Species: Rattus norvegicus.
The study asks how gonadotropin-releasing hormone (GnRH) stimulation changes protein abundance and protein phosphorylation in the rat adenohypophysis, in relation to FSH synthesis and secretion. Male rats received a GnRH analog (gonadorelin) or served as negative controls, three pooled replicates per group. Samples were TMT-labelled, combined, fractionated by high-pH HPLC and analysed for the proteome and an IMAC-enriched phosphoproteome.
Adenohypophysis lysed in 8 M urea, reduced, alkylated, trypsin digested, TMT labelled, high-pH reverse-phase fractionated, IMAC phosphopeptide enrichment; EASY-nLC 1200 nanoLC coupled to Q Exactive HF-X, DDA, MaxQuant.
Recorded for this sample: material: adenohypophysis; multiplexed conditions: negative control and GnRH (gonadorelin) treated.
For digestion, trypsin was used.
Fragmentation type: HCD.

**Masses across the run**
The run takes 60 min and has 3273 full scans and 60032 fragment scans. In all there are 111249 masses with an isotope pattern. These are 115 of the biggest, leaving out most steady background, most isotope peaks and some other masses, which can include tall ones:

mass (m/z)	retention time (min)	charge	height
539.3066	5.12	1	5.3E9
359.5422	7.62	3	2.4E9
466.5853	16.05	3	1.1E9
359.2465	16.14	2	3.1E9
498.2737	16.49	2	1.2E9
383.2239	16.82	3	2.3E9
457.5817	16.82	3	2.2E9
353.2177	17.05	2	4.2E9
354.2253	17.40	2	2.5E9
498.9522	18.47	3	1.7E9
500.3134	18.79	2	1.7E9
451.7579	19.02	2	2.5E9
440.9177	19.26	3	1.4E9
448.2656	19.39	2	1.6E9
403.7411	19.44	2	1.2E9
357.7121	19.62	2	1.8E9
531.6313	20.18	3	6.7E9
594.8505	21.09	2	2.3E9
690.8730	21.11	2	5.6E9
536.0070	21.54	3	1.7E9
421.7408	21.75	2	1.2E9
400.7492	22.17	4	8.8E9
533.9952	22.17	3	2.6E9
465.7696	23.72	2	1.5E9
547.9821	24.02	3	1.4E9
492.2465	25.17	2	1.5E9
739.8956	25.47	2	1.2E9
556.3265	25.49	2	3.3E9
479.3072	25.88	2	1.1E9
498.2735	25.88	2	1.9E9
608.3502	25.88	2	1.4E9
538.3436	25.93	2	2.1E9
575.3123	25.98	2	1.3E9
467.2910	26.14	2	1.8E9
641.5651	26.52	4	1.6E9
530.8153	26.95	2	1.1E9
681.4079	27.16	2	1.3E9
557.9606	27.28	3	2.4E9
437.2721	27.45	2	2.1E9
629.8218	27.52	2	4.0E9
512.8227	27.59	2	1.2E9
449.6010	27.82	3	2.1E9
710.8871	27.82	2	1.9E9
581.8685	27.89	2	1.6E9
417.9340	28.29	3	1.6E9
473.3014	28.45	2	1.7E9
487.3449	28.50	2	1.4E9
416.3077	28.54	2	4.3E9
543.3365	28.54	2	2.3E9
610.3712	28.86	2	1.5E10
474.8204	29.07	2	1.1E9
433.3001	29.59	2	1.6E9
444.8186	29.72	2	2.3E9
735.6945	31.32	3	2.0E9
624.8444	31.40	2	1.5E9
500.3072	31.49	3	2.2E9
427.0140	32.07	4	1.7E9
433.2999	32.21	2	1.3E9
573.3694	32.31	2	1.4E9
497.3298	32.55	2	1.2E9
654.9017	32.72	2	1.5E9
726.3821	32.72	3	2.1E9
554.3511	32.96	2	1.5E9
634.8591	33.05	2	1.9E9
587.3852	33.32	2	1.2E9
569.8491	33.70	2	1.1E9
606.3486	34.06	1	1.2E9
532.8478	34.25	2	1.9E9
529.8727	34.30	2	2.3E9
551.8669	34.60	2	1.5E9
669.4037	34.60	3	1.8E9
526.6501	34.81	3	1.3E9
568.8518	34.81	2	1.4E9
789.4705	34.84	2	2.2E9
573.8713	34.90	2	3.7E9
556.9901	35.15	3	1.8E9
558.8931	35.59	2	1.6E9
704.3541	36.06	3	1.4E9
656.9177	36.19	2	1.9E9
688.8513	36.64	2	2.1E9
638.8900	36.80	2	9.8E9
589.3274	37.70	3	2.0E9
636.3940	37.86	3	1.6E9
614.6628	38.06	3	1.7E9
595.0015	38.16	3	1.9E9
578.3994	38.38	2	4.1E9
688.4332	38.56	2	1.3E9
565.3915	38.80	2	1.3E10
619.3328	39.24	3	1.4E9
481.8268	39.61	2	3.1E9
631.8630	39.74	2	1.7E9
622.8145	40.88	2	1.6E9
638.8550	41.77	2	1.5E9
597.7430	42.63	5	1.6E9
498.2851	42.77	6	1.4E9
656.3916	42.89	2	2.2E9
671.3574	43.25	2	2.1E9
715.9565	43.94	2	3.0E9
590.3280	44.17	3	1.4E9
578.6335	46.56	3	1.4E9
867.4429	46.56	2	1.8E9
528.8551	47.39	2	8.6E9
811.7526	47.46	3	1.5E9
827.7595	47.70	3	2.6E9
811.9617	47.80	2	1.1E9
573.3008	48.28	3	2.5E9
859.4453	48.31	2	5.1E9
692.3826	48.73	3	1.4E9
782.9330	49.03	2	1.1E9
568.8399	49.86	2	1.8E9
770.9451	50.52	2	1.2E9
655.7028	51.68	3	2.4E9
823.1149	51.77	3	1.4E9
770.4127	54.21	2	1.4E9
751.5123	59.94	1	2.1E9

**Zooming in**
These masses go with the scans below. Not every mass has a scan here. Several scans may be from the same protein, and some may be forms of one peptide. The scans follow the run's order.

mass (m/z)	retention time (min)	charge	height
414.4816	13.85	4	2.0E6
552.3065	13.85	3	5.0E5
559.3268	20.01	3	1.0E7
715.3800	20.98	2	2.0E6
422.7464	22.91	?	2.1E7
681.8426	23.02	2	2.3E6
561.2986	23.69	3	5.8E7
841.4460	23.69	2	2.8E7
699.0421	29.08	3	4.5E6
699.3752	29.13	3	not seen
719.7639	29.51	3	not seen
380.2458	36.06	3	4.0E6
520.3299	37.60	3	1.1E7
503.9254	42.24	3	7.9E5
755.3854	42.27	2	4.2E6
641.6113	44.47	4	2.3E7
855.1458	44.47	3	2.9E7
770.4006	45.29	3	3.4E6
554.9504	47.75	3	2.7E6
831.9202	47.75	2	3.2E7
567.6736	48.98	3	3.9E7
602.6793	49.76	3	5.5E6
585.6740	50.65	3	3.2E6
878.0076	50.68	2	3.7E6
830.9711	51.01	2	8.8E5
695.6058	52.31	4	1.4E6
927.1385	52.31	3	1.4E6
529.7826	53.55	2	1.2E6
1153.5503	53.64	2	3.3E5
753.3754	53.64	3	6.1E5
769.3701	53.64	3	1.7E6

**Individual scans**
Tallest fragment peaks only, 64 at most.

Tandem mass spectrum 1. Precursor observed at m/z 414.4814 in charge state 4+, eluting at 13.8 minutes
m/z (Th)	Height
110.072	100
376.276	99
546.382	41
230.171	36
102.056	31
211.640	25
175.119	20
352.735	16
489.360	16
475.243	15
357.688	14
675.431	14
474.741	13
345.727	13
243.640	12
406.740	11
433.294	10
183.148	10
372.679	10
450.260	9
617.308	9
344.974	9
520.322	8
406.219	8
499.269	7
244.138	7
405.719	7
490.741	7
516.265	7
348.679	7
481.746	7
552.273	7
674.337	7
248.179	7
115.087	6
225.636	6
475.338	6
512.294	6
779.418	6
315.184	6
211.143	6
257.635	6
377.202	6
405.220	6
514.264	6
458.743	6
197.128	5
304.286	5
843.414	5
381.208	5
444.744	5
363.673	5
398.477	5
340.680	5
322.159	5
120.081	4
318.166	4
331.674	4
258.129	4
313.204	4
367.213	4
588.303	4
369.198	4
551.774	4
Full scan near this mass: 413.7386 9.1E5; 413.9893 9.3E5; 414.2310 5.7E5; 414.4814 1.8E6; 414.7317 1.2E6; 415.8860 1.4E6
What each peak is:
376.276	y(1)
489.360	y(2)
546.382	y(3)
675.431	y(4)
406.740	y(5)^2
377.202	b(1)
514.264	b(2)
257.635	b(2)^2
322.159	b(3)^2
372.679	b(4)^2
843.414	b(5)
490.741	b(6)^2
363.673	b(4)-H2O^2
481.746	b(6)-H2O^2
102.056	imm. E
110.072	imm. H
230.171	cleaved tag
Sequence: [TMT6plex]-M[Oxidation]HETVHEGLK[TMT6plex]
Probability correct: 0.99
Protein: Protein O-glucosyltransferase 3 (Poglut3, Q566E5)

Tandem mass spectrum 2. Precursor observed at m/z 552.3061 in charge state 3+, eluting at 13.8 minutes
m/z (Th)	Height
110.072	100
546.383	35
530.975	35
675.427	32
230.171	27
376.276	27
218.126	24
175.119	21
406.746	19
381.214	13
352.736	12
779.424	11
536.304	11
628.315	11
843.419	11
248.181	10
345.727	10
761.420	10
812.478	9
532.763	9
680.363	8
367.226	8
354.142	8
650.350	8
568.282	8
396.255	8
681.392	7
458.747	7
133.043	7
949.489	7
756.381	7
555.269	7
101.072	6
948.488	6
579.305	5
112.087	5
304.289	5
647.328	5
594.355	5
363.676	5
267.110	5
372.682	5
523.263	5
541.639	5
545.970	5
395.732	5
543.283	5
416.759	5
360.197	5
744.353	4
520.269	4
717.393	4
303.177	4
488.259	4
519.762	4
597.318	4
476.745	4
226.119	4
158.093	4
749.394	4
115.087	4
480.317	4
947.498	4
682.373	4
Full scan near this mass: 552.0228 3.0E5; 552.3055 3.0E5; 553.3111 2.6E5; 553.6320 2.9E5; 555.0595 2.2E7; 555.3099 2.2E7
The same neutral mass as scan 1, at another charge and at about the same time. The peaks in common include that scan's b(4)^2, b(5), y(1), y(3), y(4) and y(5)^2.
What each peak is:
376.276	y(1)
546.383	y(3)
675.427	y(4)
812.478	y(5)
406.746	y(5)^2
744.353	b(4)
372.682	b(4)^2
843.419	b(5)
555.269	b(7)^2
680.363	b(4)-CH4SO
363.676	b(4)-H2O^2
779.424	b(5)-CH4SO
530.975	parent-CH4SO^3
110.072	imm. H
230.171	cleaved tag
Sequence: [TMT6plex]-M[Oxidation]HETVHEGLK[TMT6plex]
Probability correct: 0.99
Protein: Protein O-glucosyltransferase 3 (Poglut3, Q566E5)

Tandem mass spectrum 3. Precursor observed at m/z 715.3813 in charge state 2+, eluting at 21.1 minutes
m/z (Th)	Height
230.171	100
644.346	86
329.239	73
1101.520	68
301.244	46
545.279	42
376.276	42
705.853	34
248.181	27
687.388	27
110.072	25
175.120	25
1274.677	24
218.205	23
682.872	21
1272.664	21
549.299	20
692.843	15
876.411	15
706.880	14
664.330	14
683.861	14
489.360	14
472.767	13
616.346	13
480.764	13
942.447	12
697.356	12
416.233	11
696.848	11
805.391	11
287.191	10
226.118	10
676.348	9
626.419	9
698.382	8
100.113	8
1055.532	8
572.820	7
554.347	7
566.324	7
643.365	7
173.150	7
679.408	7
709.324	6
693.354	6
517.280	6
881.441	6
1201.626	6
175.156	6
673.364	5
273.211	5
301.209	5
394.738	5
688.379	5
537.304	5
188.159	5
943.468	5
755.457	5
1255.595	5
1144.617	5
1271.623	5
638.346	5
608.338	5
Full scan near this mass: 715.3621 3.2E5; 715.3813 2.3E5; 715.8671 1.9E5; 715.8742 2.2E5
What each peak is:
175.120	y(1)
549.299	y(5)
664.330	y(6)
876.411	y(8)
1101.520	y(10)
329.239	b(1)
554.347	b(3)
881.441	b(6)
301.244	a(1)
230.171	cleaved tag
Sequence: [TMT6plex]-VPQPDDSTSVR
Probability correct: 0.95
Protein: Protein O-glucosyltransferase 3 (Poglut3, Q566E5)

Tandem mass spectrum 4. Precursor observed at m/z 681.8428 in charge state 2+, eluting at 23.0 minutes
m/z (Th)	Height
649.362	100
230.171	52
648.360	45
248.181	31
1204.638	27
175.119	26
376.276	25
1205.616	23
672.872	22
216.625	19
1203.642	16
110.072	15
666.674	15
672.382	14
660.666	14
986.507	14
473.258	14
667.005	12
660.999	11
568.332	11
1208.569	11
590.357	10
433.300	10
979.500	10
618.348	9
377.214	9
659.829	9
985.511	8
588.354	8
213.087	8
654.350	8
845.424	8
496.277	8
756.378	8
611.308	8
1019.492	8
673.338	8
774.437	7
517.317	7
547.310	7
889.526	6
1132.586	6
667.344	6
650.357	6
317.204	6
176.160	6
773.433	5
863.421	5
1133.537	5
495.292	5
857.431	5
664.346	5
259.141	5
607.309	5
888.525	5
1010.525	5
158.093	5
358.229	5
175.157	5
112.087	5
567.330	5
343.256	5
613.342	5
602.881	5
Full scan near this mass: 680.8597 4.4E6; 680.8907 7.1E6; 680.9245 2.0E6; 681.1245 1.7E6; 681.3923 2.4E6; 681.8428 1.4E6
What each peak is:
175.119	y(1)
377.214	y(3)
607.309	y(5)
317.204	b(1)
756.378	b(4)
857.431	b(5)
158.093	y(1)-NH3
259.141	y(2)-NH3
673.338	parent-NH3^2
112.087	imm. R-NH3
230.171	cleaved tag
Sequence: [TMT6plex]-SFYETETTR
Probability correct: 0.90
Protein: Autophagy related 2B (Atg2b, F1MAF8)

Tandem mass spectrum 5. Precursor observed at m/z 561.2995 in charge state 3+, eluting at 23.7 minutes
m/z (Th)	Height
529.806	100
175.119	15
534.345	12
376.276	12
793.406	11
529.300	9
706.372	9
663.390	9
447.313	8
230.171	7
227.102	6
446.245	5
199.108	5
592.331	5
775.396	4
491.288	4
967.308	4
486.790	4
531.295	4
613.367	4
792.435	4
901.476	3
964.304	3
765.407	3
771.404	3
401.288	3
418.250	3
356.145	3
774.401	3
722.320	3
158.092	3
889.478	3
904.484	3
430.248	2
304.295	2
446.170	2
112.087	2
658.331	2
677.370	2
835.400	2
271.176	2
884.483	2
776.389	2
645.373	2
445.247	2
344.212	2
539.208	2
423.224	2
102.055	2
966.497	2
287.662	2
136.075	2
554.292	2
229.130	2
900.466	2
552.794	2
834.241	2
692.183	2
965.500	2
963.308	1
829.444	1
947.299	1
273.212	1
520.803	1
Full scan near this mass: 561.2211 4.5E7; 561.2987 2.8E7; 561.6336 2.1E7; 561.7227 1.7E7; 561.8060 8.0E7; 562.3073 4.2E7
What each peak is:
376.276	y(1)
447.313	y(2)
534.345	y(3)
663.390	y(4)
792.435	y(5)
889.478	y(6)
445.247	y(6)^2
344.212	b(1)
491.288	b(2)
592.331	b(3)
706.372	b(4)
793.406	b(5)
645.373	y(4)-H2O
775.396	b(5)-H2O
776.389	b(5)-NH3
765.407	a(5)
356.145	int PEE
102.055	imm. E
230.171	cleaved tag
Sequence: [TMT6plex]-NFTNSPEESAK[TMT6plex]
Probability correct: 0.99
Protein: Protein IMPACT (Impact, Q5GFD9)

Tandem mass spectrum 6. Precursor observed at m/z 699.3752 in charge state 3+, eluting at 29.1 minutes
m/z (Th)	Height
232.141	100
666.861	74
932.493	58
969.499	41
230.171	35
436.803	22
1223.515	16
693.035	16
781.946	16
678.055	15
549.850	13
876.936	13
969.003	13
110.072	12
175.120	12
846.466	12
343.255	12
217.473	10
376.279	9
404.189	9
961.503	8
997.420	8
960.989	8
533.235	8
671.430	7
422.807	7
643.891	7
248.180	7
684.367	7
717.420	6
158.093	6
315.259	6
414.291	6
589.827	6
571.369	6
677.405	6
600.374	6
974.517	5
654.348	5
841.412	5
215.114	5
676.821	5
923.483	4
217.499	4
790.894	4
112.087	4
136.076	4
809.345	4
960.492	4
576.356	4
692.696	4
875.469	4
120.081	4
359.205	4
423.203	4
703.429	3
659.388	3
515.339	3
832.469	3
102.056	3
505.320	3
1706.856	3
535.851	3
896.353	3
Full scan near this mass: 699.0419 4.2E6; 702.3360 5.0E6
What each peak is:
175.120	y(1)
232.141	y(2)
404.189	y(4)
533.235	y(5)
809.345	y(7)
997.420	y(9)
1223.515	y(11)
790.894	y(12)^2
841.412	y(13)^2
876.936	y(14)^2
343.255	b(1)
414.291	b(2)
515.339	b(3)
436.803	b(4)^2
549.850	b(6)^2
600.374	b(7)^2
643.891	b(8)^2
717.420	b(9)^2
781.946	b(10)^2
846.466	b(11)^2
932.493	b(13)^2
158.093	y(1)-NH3
215.114	y(2)-NH3
923.483	b(13)-H2O^2
315.259	a(1)
693.035	parent-H2O^3
102.056	imm. E
112.087	imm. R-NH3
120.081	imm. F
230.171	cleaved tag
Sequence: [TMT6plex]-LATK[TMT6plex]PETSFEEGDGR selected as M+1
Probability correct: 0.99
Protein: PPFIA binding protein 1 (Ppfibp1, A0A8I6ATF2)

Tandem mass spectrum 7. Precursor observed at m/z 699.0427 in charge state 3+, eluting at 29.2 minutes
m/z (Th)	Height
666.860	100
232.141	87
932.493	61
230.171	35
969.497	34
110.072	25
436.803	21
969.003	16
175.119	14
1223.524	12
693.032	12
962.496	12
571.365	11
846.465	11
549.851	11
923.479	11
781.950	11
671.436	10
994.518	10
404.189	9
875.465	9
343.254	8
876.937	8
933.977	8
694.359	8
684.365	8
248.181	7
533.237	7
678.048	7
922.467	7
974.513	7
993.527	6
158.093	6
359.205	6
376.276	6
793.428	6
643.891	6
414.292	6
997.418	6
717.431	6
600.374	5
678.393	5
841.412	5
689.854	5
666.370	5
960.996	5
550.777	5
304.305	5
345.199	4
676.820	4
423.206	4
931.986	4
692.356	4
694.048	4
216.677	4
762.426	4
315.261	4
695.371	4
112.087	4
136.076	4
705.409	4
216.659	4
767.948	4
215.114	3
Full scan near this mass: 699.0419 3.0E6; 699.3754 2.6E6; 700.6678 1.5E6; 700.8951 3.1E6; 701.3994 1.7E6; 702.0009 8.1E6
What each peak is:
175.119	y(1)
232.141	y(2)
404.189	y(4)
533.237	y(5)
997.418	y(9)
1223.524	y(11)
841.412	y(13)^2
876.937	y(14)^2
343.254	b(1)
414.292	b(2)
436.803	b(4)^2
549.851	b(6)^2
600.374	b(7)^2
643.891	b(8)^2
717.431	b(9)^2
781.950	b(10)^2
846.465	b(11)^2
932.493	b(13)^2
960.996	b(14)^2
158.093	y(1)-NH3
215.114	y(2)-NH3
923.479	b(13)-H2O^2
315.261	a(1)
693.032	parent-H2O^3
112.087	imm. R-NH3
230.171	cleaved tag
Sequence: [TMT6plex]-LATK[TMT6plex]PETSFEEGDGR
Probability correct: 0.99
Protein: PPFIA binding protein 1 (Ppfibp1, A0A8I6ATF2)

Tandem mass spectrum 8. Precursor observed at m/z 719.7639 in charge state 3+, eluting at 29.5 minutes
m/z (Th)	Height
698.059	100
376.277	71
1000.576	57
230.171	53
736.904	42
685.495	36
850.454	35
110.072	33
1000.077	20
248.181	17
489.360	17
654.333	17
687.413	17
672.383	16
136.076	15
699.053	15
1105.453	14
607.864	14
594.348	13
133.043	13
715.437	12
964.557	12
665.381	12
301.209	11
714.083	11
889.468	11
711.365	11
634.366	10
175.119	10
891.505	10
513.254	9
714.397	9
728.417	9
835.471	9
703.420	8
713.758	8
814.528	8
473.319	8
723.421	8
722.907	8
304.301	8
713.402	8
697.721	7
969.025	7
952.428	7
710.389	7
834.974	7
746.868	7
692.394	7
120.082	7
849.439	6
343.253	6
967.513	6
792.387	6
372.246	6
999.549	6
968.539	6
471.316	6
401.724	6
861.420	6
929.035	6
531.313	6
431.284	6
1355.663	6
What each peak is:
376.277	y(1)
489.360	y(2)
814.528	y(5)
715.437	y(8)^2
929.035	y(12)^2
301.209	b(1)
372.246	b(2)
471.316	b(3)
728.417	b(5)
607.864	b(7)^2
672.383	b(8)^2
736.904	b(9)^2
834.974	b(11)^2
891.505	b(12)^2
835.471	y(10)-NH3^2
713.758	parent-H2O^3
714.083	parent-NH3^3
230.171	cleaved tag
Sequence: [TMT6plex]-AAVQEK[TMT6plex]EEEPVIK[TMT6plex]
Probability correct: 0.99
Protein: Autophagy related 2B (Atg2b, F1MAF8)

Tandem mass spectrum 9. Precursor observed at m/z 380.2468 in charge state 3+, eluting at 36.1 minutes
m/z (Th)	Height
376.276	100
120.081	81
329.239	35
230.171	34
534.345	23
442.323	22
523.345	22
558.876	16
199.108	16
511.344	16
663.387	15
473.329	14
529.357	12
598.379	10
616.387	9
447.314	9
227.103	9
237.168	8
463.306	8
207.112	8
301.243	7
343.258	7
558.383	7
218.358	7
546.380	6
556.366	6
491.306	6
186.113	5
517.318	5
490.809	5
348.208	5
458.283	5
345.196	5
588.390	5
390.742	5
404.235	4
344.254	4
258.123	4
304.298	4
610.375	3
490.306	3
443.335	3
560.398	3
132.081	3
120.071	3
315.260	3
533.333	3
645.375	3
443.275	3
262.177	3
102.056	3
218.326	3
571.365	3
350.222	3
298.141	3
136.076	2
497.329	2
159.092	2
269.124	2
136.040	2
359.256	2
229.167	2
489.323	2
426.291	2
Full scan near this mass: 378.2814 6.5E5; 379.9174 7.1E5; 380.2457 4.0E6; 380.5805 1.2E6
What each peak is: no ion series assigned
Sequence: no peptide assigned

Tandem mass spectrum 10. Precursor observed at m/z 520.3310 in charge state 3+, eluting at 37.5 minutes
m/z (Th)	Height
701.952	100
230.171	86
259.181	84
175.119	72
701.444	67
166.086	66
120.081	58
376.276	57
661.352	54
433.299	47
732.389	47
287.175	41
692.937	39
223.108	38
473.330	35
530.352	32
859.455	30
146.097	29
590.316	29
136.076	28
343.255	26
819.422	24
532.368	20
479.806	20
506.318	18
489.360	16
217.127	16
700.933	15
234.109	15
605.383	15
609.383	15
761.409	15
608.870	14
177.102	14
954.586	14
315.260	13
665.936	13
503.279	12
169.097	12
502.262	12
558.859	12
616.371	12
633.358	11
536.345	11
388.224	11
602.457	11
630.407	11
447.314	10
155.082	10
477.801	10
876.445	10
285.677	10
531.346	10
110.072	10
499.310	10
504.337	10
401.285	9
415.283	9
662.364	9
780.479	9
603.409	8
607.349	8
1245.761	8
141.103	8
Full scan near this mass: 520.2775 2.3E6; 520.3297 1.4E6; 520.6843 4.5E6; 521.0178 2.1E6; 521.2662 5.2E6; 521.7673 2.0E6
What each peak is:
175.119	y(1)
954.586	y(6)
477.801	y(6)^2
608.870	y(8)^2
343.255	b(1)
506.318	b(2)
605.383	b(3)
530.352	b(5)^2
692.937	b(8)^2
315.260	a(1)
136.076	imm. Y
230.171	cleaved tag
Sequence: [TMT6plex]-IYVPK[TMT6plex]PLDR
Probability correct: 0.95
Protein: Protein O-glucosyltransferase 3 (Poglut3, Q566E5)

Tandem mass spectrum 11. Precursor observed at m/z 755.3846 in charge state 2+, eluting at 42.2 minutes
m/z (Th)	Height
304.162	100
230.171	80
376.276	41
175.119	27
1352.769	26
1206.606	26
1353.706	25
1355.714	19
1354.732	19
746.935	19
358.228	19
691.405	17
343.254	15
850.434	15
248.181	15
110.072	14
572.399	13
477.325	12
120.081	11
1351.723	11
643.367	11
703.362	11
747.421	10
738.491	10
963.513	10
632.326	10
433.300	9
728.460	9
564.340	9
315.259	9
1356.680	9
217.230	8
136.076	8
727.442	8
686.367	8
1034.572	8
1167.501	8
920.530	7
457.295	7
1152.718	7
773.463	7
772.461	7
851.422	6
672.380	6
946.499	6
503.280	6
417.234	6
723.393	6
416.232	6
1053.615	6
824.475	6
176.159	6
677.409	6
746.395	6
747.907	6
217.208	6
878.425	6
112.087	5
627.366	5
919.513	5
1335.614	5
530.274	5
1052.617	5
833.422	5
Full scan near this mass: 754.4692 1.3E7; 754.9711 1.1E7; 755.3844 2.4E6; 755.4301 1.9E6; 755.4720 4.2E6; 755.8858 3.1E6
What each peak is:
175.119	y(1)
304.162	y(2)
878.425	y(8)
1167.501	y(10)
343.254	b(1)
503.280	b(2)
632.326	b(3)
703.362	b(4)
850.434	b(5)
963.513	b(6)
1034.572	b(7)
1206.606	b(9)
315.259	a(1)
112.087	imm. R-NH3
120.081	imm. F
230.171	cleaved tag
Sequence: [TMT6plex]-LC[Carbamidomethyl]EAFLAGDER
Probability correct: 0.99
Protein: Cytosolic endo-beta-N-acetylglucosaminidase (Engase, A6HL61)

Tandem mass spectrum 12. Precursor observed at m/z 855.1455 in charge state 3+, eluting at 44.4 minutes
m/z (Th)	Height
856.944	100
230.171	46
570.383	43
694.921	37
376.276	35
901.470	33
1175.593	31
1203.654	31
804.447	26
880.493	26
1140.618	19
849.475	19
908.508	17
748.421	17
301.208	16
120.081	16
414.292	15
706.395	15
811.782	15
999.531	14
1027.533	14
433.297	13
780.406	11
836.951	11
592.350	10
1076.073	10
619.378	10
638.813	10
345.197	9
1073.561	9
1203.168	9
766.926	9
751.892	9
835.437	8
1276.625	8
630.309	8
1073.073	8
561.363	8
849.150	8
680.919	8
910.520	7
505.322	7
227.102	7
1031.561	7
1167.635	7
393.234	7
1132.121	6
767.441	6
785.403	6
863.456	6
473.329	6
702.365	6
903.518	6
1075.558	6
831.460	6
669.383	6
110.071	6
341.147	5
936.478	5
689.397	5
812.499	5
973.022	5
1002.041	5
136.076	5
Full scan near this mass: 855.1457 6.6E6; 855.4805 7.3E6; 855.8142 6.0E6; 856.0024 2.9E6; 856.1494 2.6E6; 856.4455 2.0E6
What each peak is:
376.276	y(1)
433.297	y(2)
619.378	y(3)
748.421	y(4)
863.456	y(5)
1175.593	y(8)
766.926	y(9)^2
880.493	y(11)^2
1002.041	y(13)^2
1075.558	y(14)^2
1132.121	y(15)^2
301.208	b(1)
414.292	b(2)
561.363	b(3)
804.447	b(5)
903.518	b(6)
694.921	b(8)^2
908.508	b(12)^2
973.022	b(13)^2
849.150	parent-H2O^3
849.475	parent-NH3^3
120.081	imm. F
230.171	cleaved tag
Sequence: [TMT6plex]-ALFQDVQK[TMT6plex]PSQDEWGK[TMT6plex]
Probability correct: 0.99
Protein: Ferritin light chain 1 (Ftl1, P02793) (or a close relative)
Probable co-eluting peptide: [TMT6plex]-YYQTIEIPPK[TMT6plex] (2+, m/z 855.50): y(2) 473.329, y(3) 570.383, b(4) 785.403, b(6) 1027.533, b(7) 1140.618

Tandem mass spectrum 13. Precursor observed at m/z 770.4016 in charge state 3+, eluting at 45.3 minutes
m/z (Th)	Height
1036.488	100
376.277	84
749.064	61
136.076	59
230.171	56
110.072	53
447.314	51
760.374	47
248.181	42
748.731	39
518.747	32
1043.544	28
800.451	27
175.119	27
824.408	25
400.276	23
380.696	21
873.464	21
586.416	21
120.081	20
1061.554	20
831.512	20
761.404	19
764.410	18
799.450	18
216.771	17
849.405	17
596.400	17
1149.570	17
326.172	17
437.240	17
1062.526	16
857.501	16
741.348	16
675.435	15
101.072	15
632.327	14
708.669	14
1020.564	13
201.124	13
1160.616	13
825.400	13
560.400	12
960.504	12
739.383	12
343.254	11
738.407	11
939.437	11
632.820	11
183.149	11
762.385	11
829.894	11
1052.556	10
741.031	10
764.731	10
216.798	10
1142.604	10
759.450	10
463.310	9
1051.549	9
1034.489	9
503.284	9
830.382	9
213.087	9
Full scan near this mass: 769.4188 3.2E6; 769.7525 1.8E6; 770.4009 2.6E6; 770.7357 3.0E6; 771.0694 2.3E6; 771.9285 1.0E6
What each peak is:
175.119	y(1)
824.408	y(6)
939.437	y(7)
1036.488	y(8)
518.747	y(8)^2
1149.570	y(9)
343.254	b(1)
503.284	b(2)
632.327	b(3)
873.464	b(5)
960.504	b(6)
1061.554	b(7)
1160.616	b(8)
1043.544	b(7)-H2O
1142.604	b(8)-H2O
764.731	parent-NH3^3
326.172	int IPD
101.072	imm. Q
110.072	imm. H
136.076	imm. Y
230.171	cleaved tag
Sequence: [TMT6plex]-LC[Carbamidomethyl]EQLSTVIPDSHVYYR
Probability correct: 0.99
Protein: Ribosome production factor 1 (Rpf1, Q5RJS9)

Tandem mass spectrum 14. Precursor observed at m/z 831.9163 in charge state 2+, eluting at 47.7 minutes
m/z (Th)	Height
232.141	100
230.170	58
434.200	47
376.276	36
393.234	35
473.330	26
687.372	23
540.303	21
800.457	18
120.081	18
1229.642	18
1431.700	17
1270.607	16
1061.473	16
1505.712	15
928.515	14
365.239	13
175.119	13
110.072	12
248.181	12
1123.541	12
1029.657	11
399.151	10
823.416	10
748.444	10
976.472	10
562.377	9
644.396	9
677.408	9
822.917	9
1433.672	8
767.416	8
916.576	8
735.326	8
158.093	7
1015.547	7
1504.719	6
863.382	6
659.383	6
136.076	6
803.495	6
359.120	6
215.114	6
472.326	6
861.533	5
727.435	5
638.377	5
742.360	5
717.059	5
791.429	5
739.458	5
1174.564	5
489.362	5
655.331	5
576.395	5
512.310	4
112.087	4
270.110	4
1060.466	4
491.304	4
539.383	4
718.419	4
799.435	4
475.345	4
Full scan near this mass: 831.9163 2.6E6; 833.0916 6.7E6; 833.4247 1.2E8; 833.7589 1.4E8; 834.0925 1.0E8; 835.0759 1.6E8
What each peak is:
175.119	y(1)
232.141	y(2)
434.200	y(4)
735.326	y(7)
863.382	y(8)
976.472	y(9)
1123.541	y(10)
1270.607	y(11)
393.234	b(1)
540.303	b(2)
687.372	b(3)
800.457	b(4)
928.515	b(5)
1015.547	b(6)
1229.642	b(8)
1431.700	b(10)
158.093	y(1)-NH3
215.114	y(2)-NH3
365.239	a(1)
512.310	a(2)
659.383	a(3)
822.917	parent-H2O^2
823.416	parent-NH3^2
112.087	imm. R-NH3
120.081	imm. F
136.076	imm. Y
230.170	cleaved tag
Sequence: [TMT6plex]-YFFLQSVDSDGR
Probability correct: 0.90
Protein: Protein O-glucosyltransferase 3 (Poglut3, Q566E5)

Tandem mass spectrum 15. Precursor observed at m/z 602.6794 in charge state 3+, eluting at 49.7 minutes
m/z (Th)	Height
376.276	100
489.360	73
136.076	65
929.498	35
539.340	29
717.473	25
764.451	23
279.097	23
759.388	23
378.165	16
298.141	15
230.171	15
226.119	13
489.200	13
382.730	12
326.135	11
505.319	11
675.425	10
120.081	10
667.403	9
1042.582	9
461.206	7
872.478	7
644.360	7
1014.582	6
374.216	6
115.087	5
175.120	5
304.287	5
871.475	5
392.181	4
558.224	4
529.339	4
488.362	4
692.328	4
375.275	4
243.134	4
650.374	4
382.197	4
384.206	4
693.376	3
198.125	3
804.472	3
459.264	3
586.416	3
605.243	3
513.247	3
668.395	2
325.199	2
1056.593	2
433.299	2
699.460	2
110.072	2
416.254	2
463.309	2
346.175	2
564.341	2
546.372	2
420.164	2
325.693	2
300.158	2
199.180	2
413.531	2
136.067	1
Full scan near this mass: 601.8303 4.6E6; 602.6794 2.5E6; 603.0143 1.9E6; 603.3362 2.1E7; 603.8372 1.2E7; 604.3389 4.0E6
What each peak is:
376.276	y(1)
539.340	y(2)
667.403	y(3)
764.451	y(4)
382.730	y(4)^2
416.254	b(1)
529.339	b(2)
644.360	b(3)
759.388	b(4)
872.478	b(5)
929.498	b(6)
1042.582	b(7)
650.374	y(3)-NH3
325.693	y(3)-NH3^2
374.216	y(4)-NH3^2
459.264	y(6)-NH3^2
1014.582	a(7)
198.125	int PQ-CO
226.119	int PQ
136.076	imm. Y
230.171	cleaved tag
Sequence: [TMT6plex]-WLDDIGLPQYK[TMT6plex]
Probability correct: 0.99
Protein: PPFIA binding protein 1 (Ppfibp1, A0A8I6ATF2)

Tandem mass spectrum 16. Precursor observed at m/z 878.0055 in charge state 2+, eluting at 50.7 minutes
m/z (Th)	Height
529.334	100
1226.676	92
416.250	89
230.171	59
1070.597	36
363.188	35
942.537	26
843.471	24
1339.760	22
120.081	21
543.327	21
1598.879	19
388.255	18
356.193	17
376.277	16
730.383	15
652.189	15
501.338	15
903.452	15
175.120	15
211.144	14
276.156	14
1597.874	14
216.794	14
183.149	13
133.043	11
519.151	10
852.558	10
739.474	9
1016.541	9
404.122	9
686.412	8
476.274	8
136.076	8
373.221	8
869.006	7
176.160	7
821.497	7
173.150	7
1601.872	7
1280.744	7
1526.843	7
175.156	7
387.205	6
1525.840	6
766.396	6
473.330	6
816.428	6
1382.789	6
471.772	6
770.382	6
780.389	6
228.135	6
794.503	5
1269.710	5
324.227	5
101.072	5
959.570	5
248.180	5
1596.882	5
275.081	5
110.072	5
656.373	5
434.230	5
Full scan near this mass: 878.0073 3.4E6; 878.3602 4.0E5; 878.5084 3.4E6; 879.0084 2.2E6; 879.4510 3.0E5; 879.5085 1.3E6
What each peak is:
175.120	y(1)
373.221	y(3)
543.327	y(5)
816.428	y(8)
903.452	y(9)
1016.541	y(10)
1226.676	y(12)
1339.760	y(13)
416.250	b(1)
529.334	b(2)
739.474	b(4)
852.558	b(5)
1269.710	b(10)
1382.789	b(11)
356.193	y(3)-NH3
388.255	a(1)
501.338	a(2)
869.006	parent-H2O^2
183.149	int LP-CO
211.144	int LP
324.227	int LPL
230.171	cleaved tag
Sequence: [TMT6plex]-WLPLISGSEGLPTR
Probability correct: 0.99
Protein: Cytosolic endo-beta-N-acetylglucosaminidase (Engase, A6HL61)

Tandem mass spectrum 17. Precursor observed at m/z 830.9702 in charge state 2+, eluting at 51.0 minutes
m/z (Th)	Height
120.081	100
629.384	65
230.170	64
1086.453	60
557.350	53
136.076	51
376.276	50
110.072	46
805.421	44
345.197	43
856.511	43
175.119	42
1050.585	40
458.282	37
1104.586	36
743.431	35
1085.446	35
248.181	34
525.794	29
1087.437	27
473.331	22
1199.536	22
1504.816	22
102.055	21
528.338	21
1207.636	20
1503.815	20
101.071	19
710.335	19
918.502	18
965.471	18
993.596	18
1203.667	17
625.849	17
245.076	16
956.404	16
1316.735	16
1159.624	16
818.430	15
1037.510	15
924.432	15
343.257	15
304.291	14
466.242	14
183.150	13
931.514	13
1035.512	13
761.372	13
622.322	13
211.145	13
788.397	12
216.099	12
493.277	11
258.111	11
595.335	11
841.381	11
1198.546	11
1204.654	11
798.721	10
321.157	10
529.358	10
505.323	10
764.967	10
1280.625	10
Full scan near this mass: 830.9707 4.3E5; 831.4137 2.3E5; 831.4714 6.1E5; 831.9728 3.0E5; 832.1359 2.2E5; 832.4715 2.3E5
What each peak is:
175.119	y(1)
466.242	y(3)
805.421	y(6)
918.502	y(7)
1104.586	y(8)
1316.735	y(10)
345.197	b(1)
458.282	b(2)
557.350	b(3)
743.431	b(4)
856.511	b(5)
321.157	y(2)-NH3
788.397	y(6)-NH3
529.358	a(3)
101.071	imm. Q
102.055	imm. E
136.076	imm. Y
230.170	cleaved tag
Sequence: [TMT6plex]-DLVWLPIEQYR
Probability correct: 0.99
Protein: Autophagy related 2B (Atg2b, F1MAF8)

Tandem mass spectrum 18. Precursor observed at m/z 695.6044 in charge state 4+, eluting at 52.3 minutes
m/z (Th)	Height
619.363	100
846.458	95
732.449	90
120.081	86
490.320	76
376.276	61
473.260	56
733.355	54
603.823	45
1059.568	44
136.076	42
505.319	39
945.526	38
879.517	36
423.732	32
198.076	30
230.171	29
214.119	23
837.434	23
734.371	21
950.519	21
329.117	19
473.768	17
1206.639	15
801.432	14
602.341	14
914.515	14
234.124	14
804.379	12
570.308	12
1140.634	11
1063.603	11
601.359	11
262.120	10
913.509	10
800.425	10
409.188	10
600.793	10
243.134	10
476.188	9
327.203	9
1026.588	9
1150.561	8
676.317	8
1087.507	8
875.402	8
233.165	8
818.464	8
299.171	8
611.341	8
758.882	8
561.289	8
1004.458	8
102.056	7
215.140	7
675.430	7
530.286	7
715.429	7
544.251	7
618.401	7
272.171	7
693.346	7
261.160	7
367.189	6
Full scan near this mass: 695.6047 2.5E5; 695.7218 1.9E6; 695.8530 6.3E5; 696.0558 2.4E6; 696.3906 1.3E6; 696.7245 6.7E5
What each peak is:
376.276	y(1)
505.319	y(2)
618.401	y(3)
675.430	y(4)
732.449	y(5)
1150.561	y(8)
561.289	b(3)
676.317	b(4)
804.379	b(5)
875.402	b(6)
1004.458	b(7)
715.429	y(5)-NH3
1087.507	b(8)-H2O
102.056	imm. E
230.171	cleaved tag
Sequence: [TMT6plex]-MAEDQAETIANLIEEC[Carbamidomethyl]GGLEK[TMT6plex]
Probability correct: 0.99
Protein: Karyopherin subunit alpha 4 (Kpna4, F7FQB8)
Probable co-eluting peptide: [TMT6plex]-QDPYLVNFFLENK[TMT6plex] (3+, m/z 695.72): y(2) 490.320, b(3) 570.308, y(3) 619.363, b(5) 846.458, y(5) 879.517, b(6) 945.526, y(6) 1026.588, b(7) 1059.568, b(8) 1206.639

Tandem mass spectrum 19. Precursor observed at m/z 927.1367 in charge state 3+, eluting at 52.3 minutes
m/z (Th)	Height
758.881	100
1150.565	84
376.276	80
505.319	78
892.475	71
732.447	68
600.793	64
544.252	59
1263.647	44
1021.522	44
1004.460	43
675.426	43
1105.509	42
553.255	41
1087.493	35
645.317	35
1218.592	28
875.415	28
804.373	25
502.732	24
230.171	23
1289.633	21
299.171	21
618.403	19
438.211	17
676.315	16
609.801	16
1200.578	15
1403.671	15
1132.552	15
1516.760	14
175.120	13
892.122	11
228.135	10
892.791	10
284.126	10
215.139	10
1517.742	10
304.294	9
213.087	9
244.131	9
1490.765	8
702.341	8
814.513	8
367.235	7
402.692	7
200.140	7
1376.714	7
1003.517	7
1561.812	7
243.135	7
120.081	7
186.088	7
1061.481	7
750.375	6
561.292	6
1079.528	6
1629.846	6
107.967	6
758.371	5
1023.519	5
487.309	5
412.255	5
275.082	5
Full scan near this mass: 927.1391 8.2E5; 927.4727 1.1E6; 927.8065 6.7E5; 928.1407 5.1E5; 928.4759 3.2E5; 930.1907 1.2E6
The same neutral mass as scan 18, at another charge and at about the same time. The peaks in common include that scan's b(6), b(7), y(1), y(2), y(3), y(4), y(5) and y(8).
What each peak is:
376.276	y(1)
505.319	y(2)
618.403	y(3)
675.426	y(4)
732.447	y(5)
892.475	y(6)
1021.522	y(7)
1150.565	y(8)
1263.647	y(9)
1490.765	y(11)
1561.812	y(12)
561.292	b(3)
676.315	b(4)
804.373	b(5)
875.415	b(6)
1004.460	b(7)
1105.509	b(8)
1218.592	b(9)
1289.633	b(10)
1403.671	b(11)
1516.760	b(12)
1629.846	b(13)
487.309	y(2)-H2O
1003.517	y(7)-H2O
1132.552	y(8)-H2O
1087.493	b(8)-H2O
1200.578	b(9)-H2O
186.088	int AN
200.140	int NL-CO
215.139	int TI
228.135	int NL
243.135	int IE
275.082	int C[Carbamidomethyl]GG
299.171	int IAN
412.255	int IANL
230.171	cleaved tag
Sequence: [TMT6plex]-MAEDQAETIANLIEEC[Carbamidomethyl]GGLEK[TMT6plex]
Probability correct: 0.99
Protein: Karyopherin subunit alpha 4 (Kpna4, F7FQB8)

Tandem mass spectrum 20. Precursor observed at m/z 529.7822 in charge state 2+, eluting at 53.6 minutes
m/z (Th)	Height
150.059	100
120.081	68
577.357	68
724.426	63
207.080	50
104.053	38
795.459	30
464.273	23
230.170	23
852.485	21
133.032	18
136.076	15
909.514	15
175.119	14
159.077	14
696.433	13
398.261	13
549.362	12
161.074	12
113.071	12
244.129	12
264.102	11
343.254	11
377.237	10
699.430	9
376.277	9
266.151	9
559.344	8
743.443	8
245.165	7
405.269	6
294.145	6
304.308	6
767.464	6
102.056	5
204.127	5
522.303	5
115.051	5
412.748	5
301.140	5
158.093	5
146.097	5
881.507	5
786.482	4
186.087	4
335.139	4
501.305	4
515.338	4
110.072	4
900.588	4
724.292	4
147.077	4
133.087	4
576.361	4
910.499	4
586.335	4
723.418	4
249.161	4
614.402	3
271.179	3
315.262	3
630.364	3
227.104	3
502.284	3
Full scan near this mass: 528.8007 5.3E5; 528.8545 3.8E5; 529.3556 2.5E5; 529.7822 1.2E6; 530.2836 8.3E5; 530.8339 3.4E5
What each peak is:
150.059	y(1)
207.080	y(2)
264.102	y(3)
335.139	y(4)
377.237	b(1)
464.273	b(2)
577.357	b(3)
724.426	b(4)
795.459	b(5)
852.485	b(6)
909.514	b(7)
559.344	b(3)-H2O
549.362	a(3)
696.433	a(4)
767.464	a(5)
881.507	a(7)
115.051	int GG
186.087	int AGG
104.053	imm. M
120.081	imm. F
230.170	cleaved tag
Sequence: [TMT6plex]-FSLFAGGM
Probability correct: 0.99
Protein: Transmembrane emp24 domain-containing protein 9 (Tmed9, Q5I0E7)

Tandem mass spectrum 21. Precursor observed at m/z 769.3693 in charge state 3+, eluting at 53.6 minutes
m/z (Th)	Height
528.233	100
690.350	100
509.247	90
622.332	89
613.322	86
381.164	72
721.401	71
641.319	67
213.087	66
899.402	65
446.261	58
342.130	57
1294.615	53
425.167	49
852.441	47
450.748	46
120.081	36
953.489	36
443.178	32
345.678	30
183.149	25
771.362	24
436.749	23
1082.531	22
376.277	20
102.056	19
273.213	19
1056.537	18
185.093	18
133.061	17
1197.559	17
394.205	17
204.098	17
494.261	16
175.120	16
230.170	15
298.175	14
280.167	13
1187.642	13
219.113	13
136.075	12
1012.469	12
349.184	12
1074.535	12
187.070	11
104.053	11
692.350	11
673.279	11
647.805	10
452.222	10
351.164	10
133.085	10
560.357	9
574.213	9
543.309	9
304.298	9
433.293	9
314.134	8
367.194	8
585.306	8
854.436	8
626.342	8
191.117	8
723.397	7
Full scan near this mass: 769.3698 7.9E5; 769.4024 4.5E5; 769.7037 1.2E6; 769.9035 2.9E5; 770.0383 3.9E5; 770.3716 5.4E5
What each peak is:
175.120	y(1)
452.222	y(3)
509.247	y(4)
622.332	y(5)
721.401	y(6)
852.441	y(7)
953.489	y(8)
1082.531	y(9)
1197.559	y(10)
1294.615	y(11)
647.805	y(11)^2
381.164	b(1)
528.233	b(2)
641.319	b(3)
899.402	b(5)
613.322	a(3)
185.093	int PD-CO
213.087	int PD
342.130	int PDE
443.178	int PDET
102.056	imm. E
104.053	imm. M
120.081	imm. F
136.075	imm. Y
230.170	cleaved tag
Sequence: [TMT6plex]-C[Trioxidation]FIEEIPDETMVIGNYR
Probability correct: 0.90
Protein: Transmembrane emp24 domain-containing protein 9 (Tmed9, Q5I0E7)

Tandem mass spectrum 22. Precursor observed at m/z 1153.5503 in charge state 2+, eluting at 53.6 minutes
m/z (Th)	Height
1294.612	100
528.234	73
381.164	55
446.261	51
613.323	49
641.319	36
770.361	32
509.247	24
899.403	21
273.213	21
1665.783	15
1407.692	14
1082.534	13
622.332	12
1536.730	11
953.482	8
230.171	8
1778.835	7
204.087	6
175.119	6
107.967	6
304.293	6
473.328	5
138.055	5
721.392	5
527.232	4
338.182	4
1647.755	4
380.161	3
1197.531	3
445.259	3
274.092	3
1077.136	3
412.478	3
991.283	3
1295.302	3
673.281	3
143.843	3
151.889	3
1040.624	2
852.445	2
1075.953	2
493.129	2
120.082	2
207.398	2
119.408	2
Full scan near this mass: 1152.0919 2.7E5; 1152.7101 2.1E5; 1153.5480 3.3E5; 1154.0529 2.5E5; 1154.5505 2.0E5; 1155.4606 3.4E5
The same neutral mass as scan 21, at another charge and at about the same time. Shared peaks include that scan's y(1), y(4), y(5), y(6), y(7), y(8), y(9) and y(11).
What each peak is:
175.119	y(1)
338.182	y(2)
509.247	y(4)
622.332	y(5)
721.392	y(6)
852.445	y(7)
953.482	y(8)
1082.534	y(9)
1294.612	y(11)
1407.692	y(12)
1536.730	y(13)
1665.783	y(14)
381.164	b(1)
528.234	b(2)
641.319	b(3)
770.361	b(4)
899.403	b(5)
1647.755	y(14)-H2O
613.323	a(3)
120.082	imm. F
230.171	cleaved tag
Sequence: [TMT6plex]-C[Trioxidation]FIEEIPDETMVIGNYR
Probability correct: 0.90
Protein: Transmembrane emp24 domain-containing protein 9 (Tmed9, Q5I0E7)

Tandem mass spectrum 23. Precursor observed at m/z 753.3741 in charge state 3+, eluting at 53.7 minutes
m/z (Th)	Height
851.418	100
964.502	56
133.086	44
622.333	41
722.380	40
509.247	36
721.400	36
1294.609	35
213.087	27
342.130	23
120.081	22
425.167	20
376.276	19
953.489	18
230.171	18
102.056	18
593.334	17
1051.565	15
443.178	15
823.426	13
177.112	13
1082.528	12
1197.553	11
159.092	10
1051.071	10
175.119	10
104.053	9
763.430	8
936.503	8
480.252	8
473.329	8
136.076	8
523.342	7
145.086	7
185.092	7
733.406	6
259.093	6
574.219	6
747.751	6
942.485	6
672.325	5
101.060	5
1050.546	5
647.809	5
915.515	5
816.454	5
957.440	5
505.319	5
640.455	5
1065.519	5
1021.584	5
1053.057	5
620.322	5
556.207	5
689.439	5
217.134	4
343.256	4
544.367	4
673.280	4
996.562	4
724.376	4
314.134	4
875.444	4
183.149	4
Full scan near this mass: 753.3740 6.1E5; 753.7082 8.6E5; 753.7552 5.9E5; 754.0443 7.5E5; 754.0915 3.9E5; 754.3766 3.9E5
Compared with scan 22, this peptide measures about 47.99 Da lighter. The peaks in common include that scan's y(1), y(4), y(5), y(6), y(8), y(9) and y(11). Moved by the same mass: that scan's b(2) to 480.252, b(3) to 593.334, b(4) to 722.380, b(5) to 851.418.
What each peak is:
175.119	y(1)
509.247	y(4)
622.333	y(5)
721.400	y(6)
953.489	y(8)
1082.528	y(9)
1197.553	y(10)
1294.609	y(11)
647.809	y(11)^2
480.252	b(2)
593.334	b(3)
722.380	b(4)
851.418	b(5)
964.502	b(6)
823.426	a(5)
936.503	a(6)
185.092	int PD-CO
213.087	int PD
259.093	int EE
342.130	int PDE
443.178	int PDET
574.219	int PDETM
102.056	imm. E
104.053	imm. M
120.081	imm. F
136.076	imm. Y
230.171	cleaved tag
Sequence: [TMT6plex]-CFIEEIPDETMVIGNYR
Probability correct: 0.99
Protein: Transmembrane emp24 domain-containing protein 9 (Tmed9, Q5I0E7)

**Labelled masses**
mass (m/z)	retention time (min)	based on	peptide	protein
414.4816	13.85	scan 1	[TMT6plex]-M[Oxidation]HETVHEGLK[TMT6plex]	Poglut3
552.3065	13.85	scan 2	[TMT6plex]-M[Oxidation]HETVHEGLK[TMT6plex]	Poglut3
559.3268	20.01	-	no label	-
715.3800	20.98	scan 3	[TMT6plex]-VPQPDDSTSVR	Poglut3
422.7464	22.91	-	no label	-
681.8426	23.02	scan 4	[TMT6plex]-SFYETETTR	Atg2b
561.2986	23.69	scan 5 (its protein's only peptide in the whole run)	[TMT6plex]-NFTNSPEESAK[TMT6plex]	Impact (rests on one peptide)
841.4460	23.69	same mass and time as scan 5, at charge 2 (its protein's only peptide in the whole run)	[TMT6plex]-NFTNSPEESAK[TMT6plex]	Impact (rests on one peptide)
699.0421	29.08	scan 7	[TMT6plex]-LATK[TMT6plex]PETSFEEGDGR	Ppfibp1
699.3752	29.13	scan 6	[TMT6plex]-LATK[TMT6plex]PETSFEEGDGR selected as M+1	Ppfibp1
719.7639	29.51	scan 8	[TMT6plex]-AAVQEK[TMT6plex]EEEPVIK[TMT6plex]	Atg2b
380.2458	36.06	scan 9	no label	-
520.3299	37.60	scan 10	[TMT6plex]-IYVPK[TMT6plex]PLDR	Poglut3
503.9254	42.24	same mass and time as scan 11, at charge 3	[TMT6plex]-LC[Carbamidomethyl]EAFLAGDER	Engase
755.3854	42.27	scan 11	[TMT6plex]-LC[Carbamidomethyl]EAFLAGDER	Engase
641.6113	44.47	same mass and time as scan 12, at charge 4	[TMT6plex]-ALFQDVQK[TMT6plex]PSQDEWGK[TMT6plex]	Ftl1 (or a close relative)
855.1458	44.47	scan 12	[TMT6plex]-ALFQDVQK[TMT6plex]PSQDEWGK[TMT6plex]	Ftl1 (or a close relative)
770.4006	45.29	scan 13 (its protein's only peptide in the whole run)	[TMT6plex]-LC[Carbamidomethyl]EQLSTVIPDSHVYYR	Rpf1 (rests on one peptide)
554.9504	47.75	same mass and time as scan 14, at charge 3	[TMT6plex]-YFFLQSVDSDGR	Poglut3
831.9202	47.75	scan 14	[TMT6plex]-YFFLQSVDSDGR	Poglut3
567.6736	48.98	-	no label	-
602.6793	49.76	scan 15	[TMT6plex]-WLDDIGLPQYK[TMT6plex]	Ppfibp1
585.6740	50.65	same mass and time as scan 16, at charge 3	[TMT6plex]-WLPLISGSEGLPTR	Engase
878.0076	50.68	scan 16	[TMT6plex]-WLPLISGSEGLPTR	Engase
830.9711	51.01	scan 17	[TMT6plex]-DLVWLPIEQYR	Atg2b
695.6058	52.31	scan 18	[TMT6plex]-MAEDQAETIANLIEEC[Carbamidomethyl]GGLEK[TMT6plex]	Kpna4
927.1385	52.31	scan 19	[TMT6plex]-MAEDQAETIANLIEEC[Carbamidomethyl]GGLEK[TMT6plex]	Kpna4
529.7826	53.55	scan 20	[TMT6plex]-FSLFAGGM	Tmed9
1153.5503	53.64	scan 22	[TMT6plex]-C[Trioxidation]FIEEIPDETMVIGNYR	Tmed9
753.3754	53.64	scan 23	[TMT6plex]-CFIEEIPDETMVIGNYR	Tmed9
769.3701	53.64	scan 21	[TMT6plex]-C[Trioxidation]FIEEIPDETMVIGNYR	Tmed9

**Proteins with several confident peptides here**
- Scans 1, 2, 3, 10 and 14: 4 peptides of Protein O-glucosyltransferase 3 (Poglut3, Q566E5). These scans cover residues 49-60, 87-95, 106-115 and 486-496 of its 508 residues.
- Scans 4, 8 and 17: 3 peptides of Autophagy related 2B (Atg2b, F1MAF8). These scans cover residues 389-397, 1498-1510 and 1904-1914 of its 2076 residues.
- Scans 6, 7 and 15: 2 peptides of PPFIA binding protein 1 (Ppfibp1, A0A8I6ATF2). These scans cover residues 438-452 and 739-749 of its 1022 residues.
- Scans 11 and 16: 2 peptides of Cytosolic endo-beta-N-acetylglucosaminidase (Engase, A6HL61). These scans cover residues 191-201 and 618-631 of its 732 residues.
- Scans 20, 21, 22 and 23: 2 peptides of Transmembrane emp24 domain-containing protein 9 (Tmed9, Q5I0E7). These scans cover residues 49-65 and 129-136 of its 235 residues.